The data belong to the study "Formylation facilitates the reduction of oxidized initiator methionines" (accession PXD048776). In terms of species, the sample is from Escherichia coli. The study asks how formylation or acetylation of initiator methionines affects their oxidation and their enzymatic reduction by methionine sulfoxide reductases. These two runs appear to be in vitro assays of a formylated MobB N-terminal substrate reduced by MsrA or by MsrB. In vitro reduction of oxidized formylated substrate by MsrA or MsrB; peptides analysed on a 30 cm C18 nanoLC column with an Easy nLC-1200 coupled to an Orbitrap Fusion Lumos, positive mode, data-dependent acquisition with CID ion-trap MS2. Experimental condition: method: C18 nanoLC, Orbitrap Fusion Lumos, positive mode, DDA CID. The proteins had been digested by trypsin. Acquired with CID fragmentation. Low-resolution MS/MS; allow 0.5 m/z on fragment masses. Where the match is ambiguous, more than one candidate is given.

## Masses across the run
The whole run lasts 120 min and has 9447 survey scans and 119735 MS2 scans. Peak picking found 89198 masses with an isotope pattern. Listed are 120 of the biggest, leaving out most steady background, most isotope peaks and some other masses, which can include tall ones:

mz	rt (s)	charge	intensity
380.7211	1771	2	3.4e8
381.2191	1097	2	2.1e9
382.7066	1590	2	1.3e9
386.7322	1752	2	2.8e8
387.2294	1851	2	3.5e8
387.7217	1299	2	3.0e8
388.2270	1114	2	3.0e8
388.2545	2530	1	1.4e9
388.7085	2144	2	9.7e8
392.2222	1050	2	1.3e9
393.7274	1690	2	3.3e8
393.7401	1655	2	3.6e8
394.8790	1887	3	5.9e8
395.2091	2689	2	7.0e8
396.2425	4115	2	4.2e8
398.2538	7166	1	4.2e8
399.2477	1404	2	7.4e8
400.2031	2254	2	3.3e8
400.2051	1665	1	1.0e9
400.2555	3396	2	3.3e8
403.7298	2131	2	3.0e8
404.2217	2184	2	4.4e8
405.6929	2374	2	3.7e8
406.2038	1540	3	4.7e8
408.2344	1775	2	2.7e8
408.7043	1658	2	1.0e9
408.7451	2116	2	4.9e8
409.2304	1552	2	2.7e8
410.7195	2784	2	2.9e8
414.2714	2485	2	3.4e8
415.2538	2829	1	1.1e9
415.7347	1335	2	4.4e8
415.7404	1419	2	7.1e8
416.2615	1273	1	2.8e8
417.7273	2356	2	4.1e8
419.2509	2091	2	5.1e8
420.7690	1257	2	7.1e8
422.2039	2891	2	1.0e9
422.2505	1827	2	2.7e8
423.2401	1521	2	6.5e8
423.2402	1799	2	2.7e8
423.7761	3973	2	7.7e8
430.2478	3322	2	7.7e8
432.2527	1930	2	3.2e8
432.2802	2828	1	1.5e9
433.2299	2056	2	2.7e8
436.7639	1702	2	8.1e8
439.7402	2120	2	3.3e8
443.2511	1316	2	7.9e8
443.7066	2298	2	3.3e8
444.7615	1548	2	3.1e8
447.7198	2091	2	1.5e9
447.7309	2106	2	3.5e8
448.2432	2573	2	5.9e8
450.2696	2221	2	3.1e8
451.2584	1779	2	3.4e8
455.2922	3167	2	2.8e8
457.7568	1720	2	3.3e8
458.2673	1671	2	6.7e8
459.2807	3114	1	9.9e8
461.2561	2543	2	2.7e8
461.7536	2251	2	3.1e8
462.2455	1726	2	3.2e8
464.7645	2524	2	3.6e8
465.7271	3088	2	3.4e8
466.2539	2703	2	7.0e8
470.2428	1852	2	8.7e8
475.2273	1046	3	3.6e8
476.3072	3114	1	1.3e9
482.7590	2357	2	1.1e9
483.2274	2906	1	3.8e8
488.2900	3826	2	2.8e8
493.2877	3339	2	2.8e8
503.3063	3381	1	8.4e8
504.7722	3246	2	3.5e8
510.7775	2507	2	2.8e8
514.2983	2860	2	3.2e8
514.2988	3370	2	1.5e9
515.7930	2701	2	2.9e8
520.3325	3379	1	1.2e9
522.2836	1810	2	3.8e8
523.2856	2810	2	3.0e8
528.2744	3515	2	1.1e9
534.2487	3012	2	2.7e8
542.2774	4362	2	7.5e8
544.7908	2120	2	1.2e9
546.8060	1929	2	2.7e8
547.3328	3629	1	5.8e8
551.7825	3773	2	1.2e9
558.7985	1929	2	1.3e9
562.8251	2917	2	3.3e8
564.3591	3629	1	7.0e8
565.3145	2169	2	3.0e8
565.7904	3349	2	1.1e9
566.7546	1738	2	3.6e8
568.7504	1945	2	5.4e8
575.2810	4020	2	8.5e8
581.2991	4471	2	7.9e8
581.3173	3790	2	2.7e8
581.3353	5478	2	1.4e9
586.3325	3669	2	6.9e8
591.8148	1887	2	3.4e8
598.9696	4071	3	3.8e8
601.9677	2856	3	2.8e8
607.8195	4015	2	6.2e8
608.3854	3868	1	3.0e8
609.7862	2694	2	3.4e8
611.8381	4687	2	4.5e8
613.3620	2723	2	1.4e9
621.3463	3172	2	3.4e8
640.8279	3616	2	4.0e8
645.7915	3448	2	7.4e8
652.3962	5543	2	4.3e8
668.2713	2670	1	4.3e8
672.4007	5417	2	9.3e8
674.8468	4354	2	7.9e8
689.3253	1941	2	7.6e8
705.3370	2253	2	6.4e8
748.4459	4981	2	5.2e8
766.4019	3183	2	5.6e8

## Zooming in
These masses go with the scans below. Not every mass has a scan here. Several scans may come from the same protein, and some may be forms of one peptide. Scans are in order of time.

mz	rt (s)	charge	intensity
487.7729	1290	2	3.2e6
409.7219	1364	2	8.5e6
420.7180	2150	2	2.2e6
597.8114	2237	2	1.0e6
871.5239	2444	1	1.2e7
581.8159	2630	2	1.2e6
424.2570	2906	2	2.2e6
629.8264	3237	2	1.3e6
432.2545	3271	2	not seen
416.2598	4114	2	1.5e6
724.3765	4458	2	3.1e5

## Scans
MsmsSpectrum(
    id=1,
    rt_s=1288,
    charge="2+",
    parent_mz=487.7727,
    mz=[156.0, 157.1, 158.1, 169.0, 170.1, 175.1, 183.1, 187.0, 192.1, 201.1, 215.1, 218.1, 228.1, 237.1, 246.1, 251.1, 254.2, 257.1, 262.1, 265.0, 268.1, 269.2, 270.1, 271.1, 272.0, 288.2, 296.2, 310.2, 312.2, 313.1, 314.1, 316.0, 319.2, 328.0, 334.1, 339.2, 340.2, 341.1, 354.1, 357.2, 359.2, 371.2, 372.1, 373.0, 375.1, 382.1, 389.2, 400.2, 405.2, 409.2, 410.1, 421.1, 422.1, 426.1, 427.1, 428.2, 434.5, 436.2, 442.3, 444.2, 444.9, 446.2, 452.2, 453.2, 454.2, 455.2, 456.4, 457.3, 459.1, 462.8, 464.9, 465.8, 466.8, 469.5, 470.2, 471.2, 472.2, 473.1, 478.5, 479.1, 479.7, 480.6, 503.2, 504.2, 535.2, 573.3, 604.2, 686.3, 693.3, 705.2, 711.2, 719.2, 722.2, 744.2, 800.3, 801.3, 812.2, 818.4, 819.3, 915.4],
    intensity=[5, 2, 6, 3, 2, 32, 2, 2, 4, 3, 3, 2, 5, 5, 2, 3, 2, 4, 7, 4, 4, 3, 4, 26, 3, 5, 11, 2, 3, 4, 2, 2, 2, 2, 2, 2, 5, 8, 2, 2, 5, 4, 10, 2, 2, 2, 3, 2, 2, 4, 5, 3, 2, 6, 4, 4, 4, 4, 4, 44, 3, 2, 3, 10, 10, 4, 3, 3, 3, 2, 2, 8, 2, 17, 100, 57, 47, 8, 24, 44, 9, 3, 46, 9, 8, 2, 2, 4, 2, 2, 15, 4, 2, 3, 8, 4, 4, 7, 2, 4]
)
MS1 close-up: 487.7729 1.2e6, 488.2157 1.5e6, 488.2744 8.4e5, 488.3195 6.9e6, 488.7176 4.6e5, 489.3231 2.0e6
Matched peaks: 175.1 = y1 +R, 503.2 = y4 +TLN, 818.4 = y7 +VTD, 573.3 = b5, 686.3 = b6 +L, 800.3 = b7 +N, 271.1 = y2-H2O, 339.2 = b3-H2O, 340.2 = b3-NH3, 454.2 = b4-H2O, 228.1 = a2, 479.1 = precursor-H2O++, 504.2 = y4 isotope, 819.3 = y7 isotope
ID: RVTDTLNR
ID confidence: secure
Next best: none found

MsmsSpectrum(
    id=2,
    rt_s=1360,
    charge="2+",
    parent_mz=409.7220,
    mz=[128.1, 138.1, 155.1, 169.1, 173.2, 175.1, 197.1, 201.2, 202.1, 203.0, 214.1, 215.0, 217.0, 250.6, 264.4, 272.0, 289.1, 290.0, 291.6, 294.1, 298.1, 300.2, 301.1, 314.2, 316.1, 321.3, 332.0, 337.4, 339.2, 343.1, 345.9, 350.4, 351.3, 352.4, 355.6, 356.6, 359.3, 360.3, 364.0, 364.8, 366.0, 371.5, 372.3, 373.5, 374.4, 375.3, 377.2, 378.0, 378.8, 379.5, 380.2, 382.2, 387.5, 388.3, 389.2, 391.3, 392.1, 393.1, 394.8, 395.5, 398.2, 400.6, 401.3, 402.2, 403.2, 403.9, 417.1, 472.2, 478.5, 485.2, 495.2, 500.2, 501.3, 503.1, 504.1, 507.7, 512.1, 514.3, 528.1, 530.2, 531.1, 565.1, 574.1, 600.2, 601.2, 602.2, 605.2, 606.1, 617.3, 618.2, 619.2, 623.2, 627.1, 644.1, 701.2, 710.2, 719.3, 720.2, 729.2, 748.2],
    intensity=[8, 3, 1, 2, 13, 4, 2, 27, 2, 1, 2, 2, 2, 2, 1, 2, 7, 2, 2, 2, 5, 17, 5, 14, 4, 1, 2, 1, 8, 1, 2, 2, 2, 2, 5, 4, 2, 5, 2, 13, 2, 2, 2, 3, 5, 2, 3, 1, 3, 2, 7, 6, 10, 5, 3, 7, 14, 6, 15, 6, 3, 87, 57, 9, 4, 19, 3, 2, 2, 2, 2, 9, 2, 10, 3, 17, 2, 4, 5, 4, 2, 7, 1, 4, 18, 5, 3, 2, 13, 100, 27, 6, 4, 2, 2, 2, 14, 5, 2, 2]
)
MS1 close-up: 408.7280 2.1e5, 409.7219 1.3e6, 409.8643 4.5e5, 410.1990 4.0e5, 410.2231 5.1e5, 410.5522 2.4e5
Compared with scan 1, the neutral mass is about 156.10 Da lighter. Shared peaks include that scan's y1 and y4. Shifted by that mass: scan 1's b5 to 417.1 (b4 here), b6 to 530.2 (b5 here).
Matched peaks: 175.1 = y1 +R, 289.1 = y2 +N, 402.2 = y3 +L, 503.1 = y4 +T, 618.2 = y5 +D, 719.3 = y6 +T, 201.2 = b2 +VT, 316.1 = b3 +D, 417.1 = b4 +T, 530.2 = b5 +L, 272.0 = y2-NH3, 600.2 = y5-H2O, 601.2 = y5-NH3, 298.1 = b3-H2O, 173.2 = a2, 400.6 = precursor-H2O++, 504.1 = y4 isotope, 531.1 = b5 isotope, 602.2 = y5-NH3 isotope, 619.2 = y5 isotope, 720.2 = y6 isotope
ID: VTDTLNR
ID confidence: secure
Next best: none found

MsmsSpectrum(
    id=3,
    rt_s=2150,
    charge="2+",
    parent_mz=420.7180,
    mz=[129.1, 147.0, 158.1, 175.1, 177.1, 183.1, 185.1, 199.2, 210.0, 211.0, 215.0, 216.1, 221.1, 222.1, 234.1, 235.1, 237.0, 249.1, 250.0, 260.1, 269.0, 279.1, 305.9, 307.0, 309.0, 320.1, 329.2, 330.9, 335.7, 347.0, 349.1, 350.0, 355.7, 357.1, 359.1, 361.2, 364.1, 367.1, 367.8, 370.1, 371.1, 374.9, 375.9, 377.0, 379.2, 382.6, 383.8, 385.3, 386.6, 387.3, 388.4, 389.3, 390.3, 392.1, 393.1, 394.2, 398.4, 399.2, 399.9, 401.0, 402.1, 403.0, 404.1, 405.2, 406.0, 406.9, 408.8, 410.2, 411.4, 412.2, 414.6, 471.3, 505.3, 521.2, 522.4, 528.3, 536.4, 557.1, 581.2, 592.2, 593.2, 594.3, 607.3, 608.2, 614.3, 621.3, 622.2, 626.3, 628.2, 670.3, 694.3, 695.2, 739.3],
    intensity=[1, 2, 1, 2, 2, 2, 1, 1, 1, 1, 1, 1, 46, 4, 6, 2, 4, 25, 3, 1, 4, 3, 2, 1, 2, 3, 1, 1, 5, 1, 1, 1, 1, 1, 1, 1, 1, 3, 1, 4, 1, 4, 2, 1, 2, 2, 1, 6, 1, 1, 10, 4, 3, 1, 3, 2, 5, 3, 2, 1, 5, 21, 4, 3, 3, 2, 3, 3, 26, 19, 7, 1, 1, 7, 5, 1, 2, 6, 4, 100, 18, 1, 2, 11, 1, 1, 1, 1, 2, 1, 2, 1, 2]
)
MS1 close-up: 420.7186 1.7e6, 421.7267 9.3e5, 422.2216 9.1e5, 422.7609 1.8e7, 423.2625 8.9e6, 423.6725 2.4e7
Matched peaks: 521.2 = y4, 592.2 = y5 +A, 249.1 = b2 +TF, 320.1 = b3 +A, 581.2 = b5 +NM(+15.99), 221.1 = a2, 411.4 = precursor-H2O++, 593.2 = y5 isotope
ID: TFANM(+15.99)LK
ID confidence: secure
Next best: none found

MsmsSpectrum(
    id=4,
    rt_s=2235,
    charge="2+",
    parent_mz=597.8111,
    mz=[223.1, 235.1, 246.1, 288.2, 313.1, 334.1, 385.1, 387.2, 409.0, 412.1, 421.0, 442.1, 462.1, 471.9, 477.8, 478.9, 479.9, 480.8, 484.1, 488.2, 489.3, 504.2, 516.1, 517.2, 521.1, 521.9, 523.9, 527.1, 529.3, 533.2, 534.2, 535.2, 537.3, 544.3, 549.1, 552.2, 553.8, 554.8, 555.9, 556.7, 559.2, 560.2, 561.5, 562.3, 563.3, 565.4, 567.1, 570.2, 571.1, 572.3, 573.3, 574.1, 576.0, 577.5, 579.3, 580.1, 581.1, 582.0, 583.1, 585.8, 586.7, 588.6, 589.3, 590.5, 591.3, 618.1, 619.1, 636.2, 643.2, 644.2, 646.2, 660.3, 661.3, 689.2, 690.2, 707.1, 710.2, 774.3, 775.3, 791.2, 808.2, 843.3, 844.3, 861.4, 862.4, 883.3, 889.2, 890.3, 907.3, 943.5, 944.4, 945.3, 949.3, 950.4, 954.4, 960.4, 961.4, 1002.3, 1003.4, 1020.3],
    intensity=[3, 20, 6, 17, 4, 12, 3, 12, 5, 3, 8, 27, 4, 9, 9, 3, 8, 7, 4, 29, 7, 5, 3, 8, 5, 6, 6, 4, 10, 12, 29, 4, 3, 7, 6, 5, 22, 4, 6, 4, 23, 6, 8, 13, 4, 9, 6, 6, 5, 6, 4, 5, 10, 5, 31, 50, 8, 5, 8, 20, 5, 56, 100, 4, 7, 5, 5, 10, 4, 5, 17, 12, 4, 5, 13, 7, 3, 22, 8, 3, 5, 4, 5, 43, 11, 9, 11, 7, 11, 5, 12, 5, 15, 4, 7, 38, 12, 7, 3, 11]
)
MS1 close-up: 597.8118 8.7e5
Matched peaks: 288.2 = y2 +LR, 387.2 = y3 +V, 488.2 = y4 +T, 559.2 = y5 +A, 660.3 = y6 +T, 774.3 = y7 +N, 861.4 = y8 +S, 960.4 = y9 +V, 562.3 = y10++ +M(+31.99), 235.1 = b2 +AM(+31.99), 334.1 = b3 +V, 421.0 = b4 +S, 636.2 = b6 +NT, 707.1 = b7 +A, 808.2 = b8 +T, 907.3 = b9 +V, 1020.3 = b10 +L, 844.3 = y8-NH3, 943.5 = y9-NH3, 618.1 = b6-H2O, 619.1 = b6-NH3, 689.2 = b7-H2O, 690.2 = b7-NH3, 889.2 = b9-H2O, 1002.3 = b10-H2O, 588.6 = precursor-H2O++, 489.3 = y4 isotope, 560.2 = y5 isotope, 661.3 = y6 isotope, 775.3 = y7 isotope, 862.4 = y8 isotope, 961.4 = y9 isotope
ID: AM(+31.99)VSNTATVLR
ID confidence: probable
Next best: none found

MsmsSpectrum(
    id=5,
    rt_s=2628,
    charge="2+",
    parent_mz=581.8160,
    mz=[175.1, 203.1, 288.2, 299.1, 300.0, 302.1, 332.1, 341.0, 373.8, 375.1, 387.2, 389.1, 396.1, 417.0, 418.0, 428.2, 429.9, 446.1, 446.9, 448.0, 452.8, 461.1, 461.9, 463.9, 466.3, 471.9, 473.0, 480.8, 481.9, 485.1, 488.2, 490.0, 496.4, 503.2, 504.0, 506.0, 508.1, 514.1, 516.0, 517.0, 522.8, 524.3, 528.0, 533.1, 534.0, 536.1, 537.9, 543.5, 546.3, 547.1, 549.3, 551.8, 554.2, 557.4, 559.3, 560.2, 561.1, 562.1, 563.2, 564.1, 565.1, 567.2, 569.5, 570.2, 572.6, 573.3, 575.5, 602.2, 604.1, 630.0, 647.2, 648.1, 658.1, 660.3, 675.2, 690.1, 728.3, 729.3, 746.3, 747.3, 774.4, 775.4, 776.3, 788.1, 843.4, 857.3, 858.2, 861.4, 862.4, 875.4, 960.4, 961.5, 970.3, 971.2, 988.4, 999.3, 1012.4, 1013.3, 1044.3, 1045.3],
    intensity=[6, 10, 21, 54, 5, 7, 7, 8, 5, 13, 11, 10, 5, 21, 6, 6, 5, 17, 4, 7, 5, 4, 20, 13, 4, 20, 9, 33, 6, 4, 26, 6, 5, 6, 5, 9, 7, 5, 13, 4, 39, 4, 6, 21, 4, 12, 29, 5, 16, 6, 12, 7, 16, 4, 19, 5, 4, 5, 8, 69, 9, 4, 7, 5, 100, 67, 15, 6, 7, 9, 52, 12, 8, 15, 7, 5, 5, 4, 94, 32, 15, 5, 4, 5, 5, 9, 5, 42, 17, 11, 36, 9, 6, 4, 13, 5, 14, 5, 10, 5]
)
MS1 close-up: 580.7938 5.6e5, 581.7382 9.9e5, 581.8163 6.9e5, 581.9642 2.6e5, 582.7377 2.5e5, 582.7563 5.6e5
Against scan 4, this peptide measures about 31.99 Da lighter. Recurring here: scan 4's y2, y3, y4, y5, y6, y7, y8 and y9. Shifted by that mass: that scan's b2 to 203.1, b3 to 302.1, b4 to 389.1, b6 to 604.1, b7 to 675.2.
Matched peaks: 288.2 = y2 +LR, 387.2 = y3 +V, 488.2 = y4 +T, 559.3 = y5 +A, 660.3 = y6 +T, 774.4 = y7 +N, 861.4 = y8 +S, 960.4 = y9 +V, 480.8 = y9++, 546.3 = y10++ +M, 203.1 = b2 +AM, 302.1 = b3 +V, 389.1 = b4 +S, 503.2 = b5 +N, 604.1 = b6 +T, 675.2 = b7 +A, 875.4 = b9 +TV, 988.4 = b10 +L, 843.4 = y8-H2O, 485.1 = b5-H2O, 658.1 = b7-NH3, 857.3 = b9-H2O, 970.3 = b10-H2O, 572.6 = precursor-H2O++, 560.2 = y5 isotope, 775.4 = y7 isotope, 862.4 = y8 isotope, 961.5 = y9 isotope, 971.2 = b10-H2O isotope
ID: AMVSNTATVLR
ID confidence: secure
Next best: none found

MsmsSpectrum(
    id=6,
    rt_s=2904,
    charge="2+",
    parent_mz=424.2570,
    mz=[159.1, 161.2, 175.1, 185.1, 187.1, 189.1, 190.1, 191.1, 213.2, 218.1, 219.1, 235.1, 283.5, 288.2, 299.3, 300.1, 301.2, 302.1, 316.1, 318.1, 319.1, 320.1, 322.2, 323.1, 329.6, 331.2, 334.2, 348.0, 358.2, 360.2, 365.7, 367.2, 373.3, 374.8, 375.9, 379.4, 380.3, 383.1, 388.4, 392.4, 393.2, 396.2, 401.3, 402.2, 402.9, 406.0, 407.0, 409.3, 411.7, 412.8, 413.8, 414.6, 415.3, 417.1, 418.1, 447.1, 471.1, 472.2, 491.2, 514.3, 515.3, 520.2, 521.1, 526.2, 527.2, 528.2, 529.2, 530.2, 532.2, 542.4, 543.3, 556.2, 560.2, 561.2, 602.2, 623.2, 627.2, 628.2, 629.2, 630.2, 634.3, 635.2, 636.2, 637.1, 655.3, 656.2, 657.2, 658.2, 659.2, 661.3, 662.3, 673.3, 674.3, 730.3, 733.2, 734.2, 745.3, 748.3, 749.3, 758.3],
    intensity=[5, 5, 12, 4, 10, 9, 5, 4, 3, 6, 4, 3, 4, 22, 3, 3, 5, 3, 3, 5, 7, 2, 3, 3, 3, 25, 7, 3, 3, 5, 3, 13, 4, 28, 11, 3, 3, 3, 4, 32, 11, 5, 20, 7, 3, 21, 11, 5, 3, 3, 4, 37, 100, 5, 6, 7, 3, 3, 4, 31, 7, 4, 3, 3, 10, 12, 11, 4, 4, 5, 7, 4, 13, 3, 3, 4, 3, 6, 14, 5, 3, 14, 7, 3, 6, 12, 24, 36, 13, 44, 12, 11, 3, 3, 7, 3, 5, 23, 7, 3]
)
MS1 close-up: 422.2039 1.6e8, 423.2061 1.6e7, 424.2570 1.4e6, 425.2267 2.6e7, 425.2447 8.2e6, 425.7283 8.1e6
Matched peaks: 175.1 = y1 +R, 288.2 = y2 +I, 401.3 = y3 +L, 514.3 = y4 +L, 661.3 = y5 +M(+15.99), 331.2 = y5++, 748.3 = y6 +S, 374.8 = y6++, 187.1 = b2 +VS, 334.2 = b3 +M(+15.99), 447.1 = b4 +L, 560.2 = b5 +L, 673.3 = b6 +I, 730.3 = y6-H2O, 316.1 = b3-H2O, 159.1 = a2, 415.3 = precursor-H2O++, 402.2 = y3 isotope, 515.3 = y4 isotope, 561.2 = b5 isotope, 662.3 = y5 isotope, 674.3 = b6 isotope, 749.3 = y6 isotope
ID: VSM(+15.99)LLIR
ID confidence: secure
Next best: none found

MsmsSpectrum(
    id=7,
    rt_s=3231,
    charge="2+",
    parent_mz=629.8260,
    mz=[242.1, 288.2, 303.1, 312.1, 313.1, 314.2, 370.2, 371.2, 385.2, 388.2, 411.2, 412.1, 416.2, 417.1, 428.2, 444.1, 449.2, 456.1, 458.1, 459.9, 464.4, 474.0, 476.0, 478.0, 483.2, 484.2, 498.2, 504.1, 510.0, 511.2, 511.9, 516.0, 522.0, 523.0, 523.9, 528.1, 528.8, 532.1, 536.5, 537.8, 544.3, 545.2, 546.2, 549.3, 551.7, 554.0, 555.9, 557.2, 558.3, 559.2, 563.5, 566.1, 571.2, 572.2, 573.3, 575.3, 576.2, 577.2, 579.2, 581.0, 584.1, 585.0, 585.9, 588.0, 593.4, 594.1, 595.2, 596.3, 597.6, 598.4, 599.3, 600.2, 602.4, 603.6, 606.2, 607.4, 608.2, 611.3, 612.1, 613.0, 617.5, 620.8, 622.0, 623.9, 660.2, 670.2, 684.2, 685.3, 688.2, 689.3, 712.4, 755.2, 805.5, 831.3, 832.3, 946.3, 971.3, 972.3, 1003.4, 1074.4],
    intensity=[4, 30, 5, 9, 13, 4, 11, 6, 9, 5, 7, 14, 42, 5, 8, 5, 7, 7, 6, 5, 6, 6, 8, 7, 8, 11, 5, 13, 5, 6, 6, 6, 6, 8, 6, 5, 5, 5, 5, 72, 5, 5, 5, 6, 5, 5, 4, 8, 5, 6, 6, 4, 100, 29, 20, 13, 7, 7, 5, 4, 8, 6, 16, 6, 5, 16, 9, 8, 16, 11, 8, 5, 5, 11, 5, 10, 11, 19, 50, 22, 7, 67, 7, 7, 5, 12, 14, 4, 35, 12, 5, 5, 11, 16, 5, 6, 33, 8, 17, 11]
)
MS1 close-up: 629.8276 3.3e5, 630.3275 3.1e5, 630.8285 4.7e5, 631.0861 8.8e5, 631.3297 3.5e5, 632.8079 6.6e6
Matched peaks: 288.2 = y2 +LR, 571.2 = y5 +PAD, 684.2 = y6 +I, 831.3 = y7 +M(+15.99), 416.2 = y7++, 946.3 = y8 +D, 1003.4 = y9 +G, 1074.4 = y10 +A, 537.8 = y10++, 313.1 = b4, 428.2 = b5 +D, 688.2 = b7 +M(+15.99)I, 971.3 = b10 +PAD, 385.2 = y3-H2O, 557.2 = b6-H2O, 670.2 = b7-H2O, 620.8 = precursor-H2O++, 572.2 = y5 isotope, 685.3 = y6 isotope, 689.3 = b7 isotope, 832.3 = y7 isotope, 972.3 = b10 isotope
ID: LAAGDM(+15.99)IPADLR
ID confidence: secure
Next best: none found

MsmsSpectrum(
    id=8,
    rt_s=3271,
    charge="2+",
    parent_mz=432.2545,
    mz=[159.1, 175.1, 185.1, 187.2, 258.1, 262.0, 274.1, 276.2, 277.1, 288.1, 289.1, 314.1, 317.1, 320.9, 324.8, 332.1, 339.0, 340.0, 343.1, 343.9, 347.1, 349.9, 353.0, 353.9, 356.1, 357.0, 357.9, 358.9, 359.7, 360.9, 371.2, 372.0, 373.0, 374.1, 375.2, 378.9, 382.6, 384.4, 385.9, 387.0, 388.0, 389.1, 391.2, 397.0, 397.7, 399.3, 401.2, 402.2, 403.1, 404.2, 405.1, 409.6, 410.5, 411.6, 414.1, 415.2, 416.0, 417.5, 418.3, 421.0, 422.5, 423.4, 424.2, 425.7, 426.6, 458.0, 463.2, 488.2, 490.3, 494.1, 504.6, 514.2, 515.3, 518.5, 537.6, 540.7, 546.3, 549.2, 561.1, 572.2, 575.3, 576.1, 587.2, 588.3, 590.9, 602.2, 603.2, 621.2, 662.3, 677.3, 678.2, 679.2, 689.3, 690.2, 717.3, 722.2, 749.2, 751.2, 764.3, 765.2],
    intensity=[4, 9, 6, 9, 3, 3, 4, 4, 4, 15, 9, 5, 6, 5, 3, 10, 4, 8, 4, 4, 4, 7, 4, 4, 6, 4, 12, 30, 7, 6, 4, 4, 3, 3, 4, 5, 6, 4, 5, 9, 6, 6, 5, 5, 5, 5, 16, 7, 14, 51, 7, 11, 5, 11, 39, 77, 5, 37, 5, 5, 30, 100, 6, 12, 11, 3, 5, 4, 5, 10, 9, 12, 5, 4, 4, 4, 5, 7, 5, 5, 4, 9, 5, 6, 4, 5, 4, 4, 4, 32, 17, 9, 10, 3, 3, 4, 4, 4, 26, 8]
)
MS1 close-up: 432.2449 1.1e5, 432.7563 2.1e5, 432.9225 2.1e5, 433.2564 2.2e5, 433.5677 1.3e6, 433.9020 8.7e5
Compared with scan 6, this peptide measures about 16.00 Da heavier. Shared peaks include scan 6's y1, y2, y3 and y4. Shifted by that mass: that scan's b4 to 463.2, b5 to 576.1, b6 to 689.3, y5 to 677.3, y6 to 764.3.
Matched peaks: 175.1 = y1 +R, 288.1 = y2 +I, 401.2 = y3 +L, 514.2 = y4 +L, 677.3 = y5 +M(+31.99), 764.3 = y6 +S, 463.2 = b4, 576.1 = b5 +L, 689.3 = b6 +I, 332.1 = b3-H2O, 159.1 = a2, 423.4 = precursor-H2O++, 515.3 = y4 isotope, 678.2 = y5 isotope, 690.2 = b6 isotope, 765.2 = y6 isotope
ID: VSM(+31.99)LLIR
ID confidence: probable
Next best: none found

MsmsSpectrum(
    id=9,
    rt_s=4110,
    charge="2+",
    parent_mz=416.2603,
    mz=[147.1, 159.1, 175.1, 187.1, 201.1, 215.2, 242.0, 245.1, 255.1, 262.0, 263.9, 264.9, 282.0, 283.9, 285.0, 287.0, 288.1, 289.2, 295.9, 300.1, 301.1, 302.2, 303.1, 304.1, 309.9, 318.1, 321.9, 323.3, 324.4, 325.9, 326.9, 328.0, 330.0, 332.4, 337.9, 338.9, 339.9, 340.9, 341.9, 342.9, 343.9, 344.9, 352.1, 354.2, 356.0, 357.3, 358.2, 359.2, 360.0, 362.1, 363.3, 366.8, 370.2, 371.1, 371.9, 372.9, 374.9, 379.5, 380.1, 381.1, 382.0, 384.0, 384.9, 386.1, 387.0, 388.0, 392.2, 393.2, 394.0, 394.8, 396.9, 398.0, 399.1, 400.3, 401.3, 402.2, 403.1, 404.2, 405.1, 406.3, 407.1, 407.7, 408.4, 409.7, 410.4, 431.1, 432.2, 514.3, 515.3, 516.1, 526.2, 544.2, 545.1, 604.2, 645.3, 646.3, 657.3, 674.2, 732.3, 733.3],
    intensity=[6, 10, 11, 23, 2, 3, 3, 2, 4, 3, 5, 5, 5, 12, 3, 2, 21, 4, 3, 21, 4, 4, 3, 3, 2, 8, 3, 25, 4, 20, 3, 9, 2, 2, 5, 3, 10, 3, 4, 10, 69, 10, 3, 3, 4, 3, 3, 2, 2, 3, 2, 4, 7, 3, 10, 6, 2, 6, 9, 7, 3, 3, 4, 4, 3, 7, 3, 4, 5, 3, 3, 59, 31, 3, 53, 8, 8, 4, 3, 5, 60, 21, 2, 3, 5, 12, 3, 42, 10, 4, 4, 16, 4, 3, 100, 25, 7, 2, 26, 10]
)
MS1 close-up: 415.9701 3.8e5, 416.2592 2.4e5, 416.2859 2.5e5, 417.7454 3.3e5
Against scan 6, the neutral mass is about 15.99 Da lighter. Shared peaks include that scan's b2, y1, y2, y3 and y4. Shifted by that mass: scan 6's b3 to 318.1, b4 to 431.1, b5 to 544.2, b6 to 657.3, y5 to 645.3.
Matched peaks: 175.1 = y1 +R, 288.1 = y2 +I, 401.3 = y3 +L, 514.3 = y4 +L, 645.3 = y5 +M, 323.3 = y5++, 732.3 = y6 +S, 187.1 = b2 +VS, 318.1 = b3 +M, 431.1 = b4 +L, 544.2 = b5 +L, 657.3 = b6 +I, 300.1 = b3-H2O, 159.1 = a2, 407.1 = precursor-H2O++, 402.2 = y3 isotope, 432.2 = b4 isotope, 515.3 = y4 isotope, 545.1 = b5 isotope, 646.3 = y5 isotope, 733.3 = y6 isotope
ID: VSMLLIR
ID confidence: secure
Next best: none found

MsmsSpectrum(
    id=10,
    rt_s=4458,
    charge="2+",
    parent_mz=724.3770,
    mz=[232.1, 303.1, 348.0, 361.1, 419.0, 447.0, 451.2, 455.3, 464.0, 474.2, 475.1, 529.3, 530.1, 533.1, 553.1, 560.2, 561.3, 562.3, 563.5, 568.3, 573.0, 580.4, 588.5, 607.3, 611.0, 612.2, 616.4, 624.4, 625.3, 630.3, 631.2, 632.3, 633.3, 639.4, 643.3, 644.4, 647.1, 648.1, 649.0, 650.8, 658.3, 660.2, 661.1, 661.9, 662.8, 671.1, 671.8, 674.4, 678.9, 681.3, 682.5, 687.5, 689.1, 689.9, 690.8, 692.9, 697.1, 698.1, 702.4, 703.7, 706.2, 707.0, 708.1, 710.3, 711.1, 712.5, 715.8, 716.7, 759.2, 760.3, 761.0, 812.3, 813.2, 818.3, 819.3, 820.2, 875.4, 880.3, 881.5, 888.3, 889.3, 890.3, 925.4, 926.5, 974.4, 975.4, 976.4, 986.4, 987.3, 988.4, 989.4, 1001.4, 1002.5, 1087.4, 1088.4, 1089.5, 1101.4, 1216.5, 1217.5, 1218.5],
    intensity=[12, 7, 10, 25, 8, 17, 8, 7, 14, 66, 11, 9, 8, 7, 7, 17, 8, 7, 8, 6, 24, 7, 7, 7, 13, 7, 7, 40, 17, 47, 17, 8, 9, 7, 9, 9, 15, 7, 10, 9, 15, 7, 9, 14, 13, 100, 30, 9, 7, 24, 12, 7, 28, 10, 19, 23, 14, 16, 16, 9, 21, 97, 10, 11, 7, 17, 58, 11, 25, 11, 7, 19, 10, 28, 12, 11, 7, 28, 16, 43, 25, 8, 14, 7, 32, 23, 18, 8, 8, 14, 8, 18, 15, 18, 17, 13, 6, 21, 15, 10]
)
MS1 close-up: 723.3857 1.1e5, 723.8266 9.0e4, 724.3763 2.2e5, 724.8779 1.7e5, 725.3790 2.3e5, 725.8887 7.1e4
Matched peaks: 232.1 = y2 +GR, 361.1 = y3 +E, 474.2 = y4 +I, 630.3 = y6 +GV, 759.2 = y7 +E, 888.3 = y8 +E, 1001.4 = y9 +L, 624.4 = y11++ +M(+15.99)V, 348.0 = b3 +SLM(+15.99), 560.2 = b5 +VL, 818.3 = b7 +EE, 875.4 = b8 +G, 974.4 = b9 +V, 1087.4 = b10 +I, 1216.5 = b11 +E, 715.8 = precursor-H2O++, 475.1 = y4 isotope, 561.3 = b5 isotope, 631.2 = y6 isotope, 760.3 = y7 isotope, 819.3 = b7 isotope, 889.3 = y8 isotope, 975.4 = b9 isotope, 1217.5 = b11 isotope
ID: SLM(+15.99)VLEEGVIEGR
ID confidence: secure
Next best: none found

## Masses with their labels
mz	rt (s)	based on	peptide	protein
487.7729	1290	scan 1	RVTDTLNR	mgtA
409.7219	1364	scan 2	VTDTLNR	mgtA
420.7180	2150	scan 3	TFANM(+15.99)LK	mgtA
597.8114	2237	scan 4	AM(+31.99)VSNTATVLR	mgtA
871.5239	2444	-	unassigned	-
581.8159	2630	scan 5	AMVSNTATVLR	mgtA
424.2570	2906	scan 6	VSM(+15.99)LLIR	mgtA
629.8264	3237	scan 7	LAAGDM(+15.99)IPADLR	mgtA
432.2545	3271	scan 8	VSM(+31.99)LLIR	mgtA
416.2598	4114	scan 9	VSMLLIR	mgtA
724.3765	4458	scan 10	SLM(+15.99)VLEEGVIEGR	mgtA

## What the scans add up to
- Scans 1, 2, 3, 4, 5, 6, 7, 8, 9 and 10: 7 peptides of Magnesium-transporting ATPase, P-type 1 (mgtA, P0ABB9). These scans cover residues 151-161, 187-198, 288-294, 500-507, 677-689 and 691-697 of its 898 residues.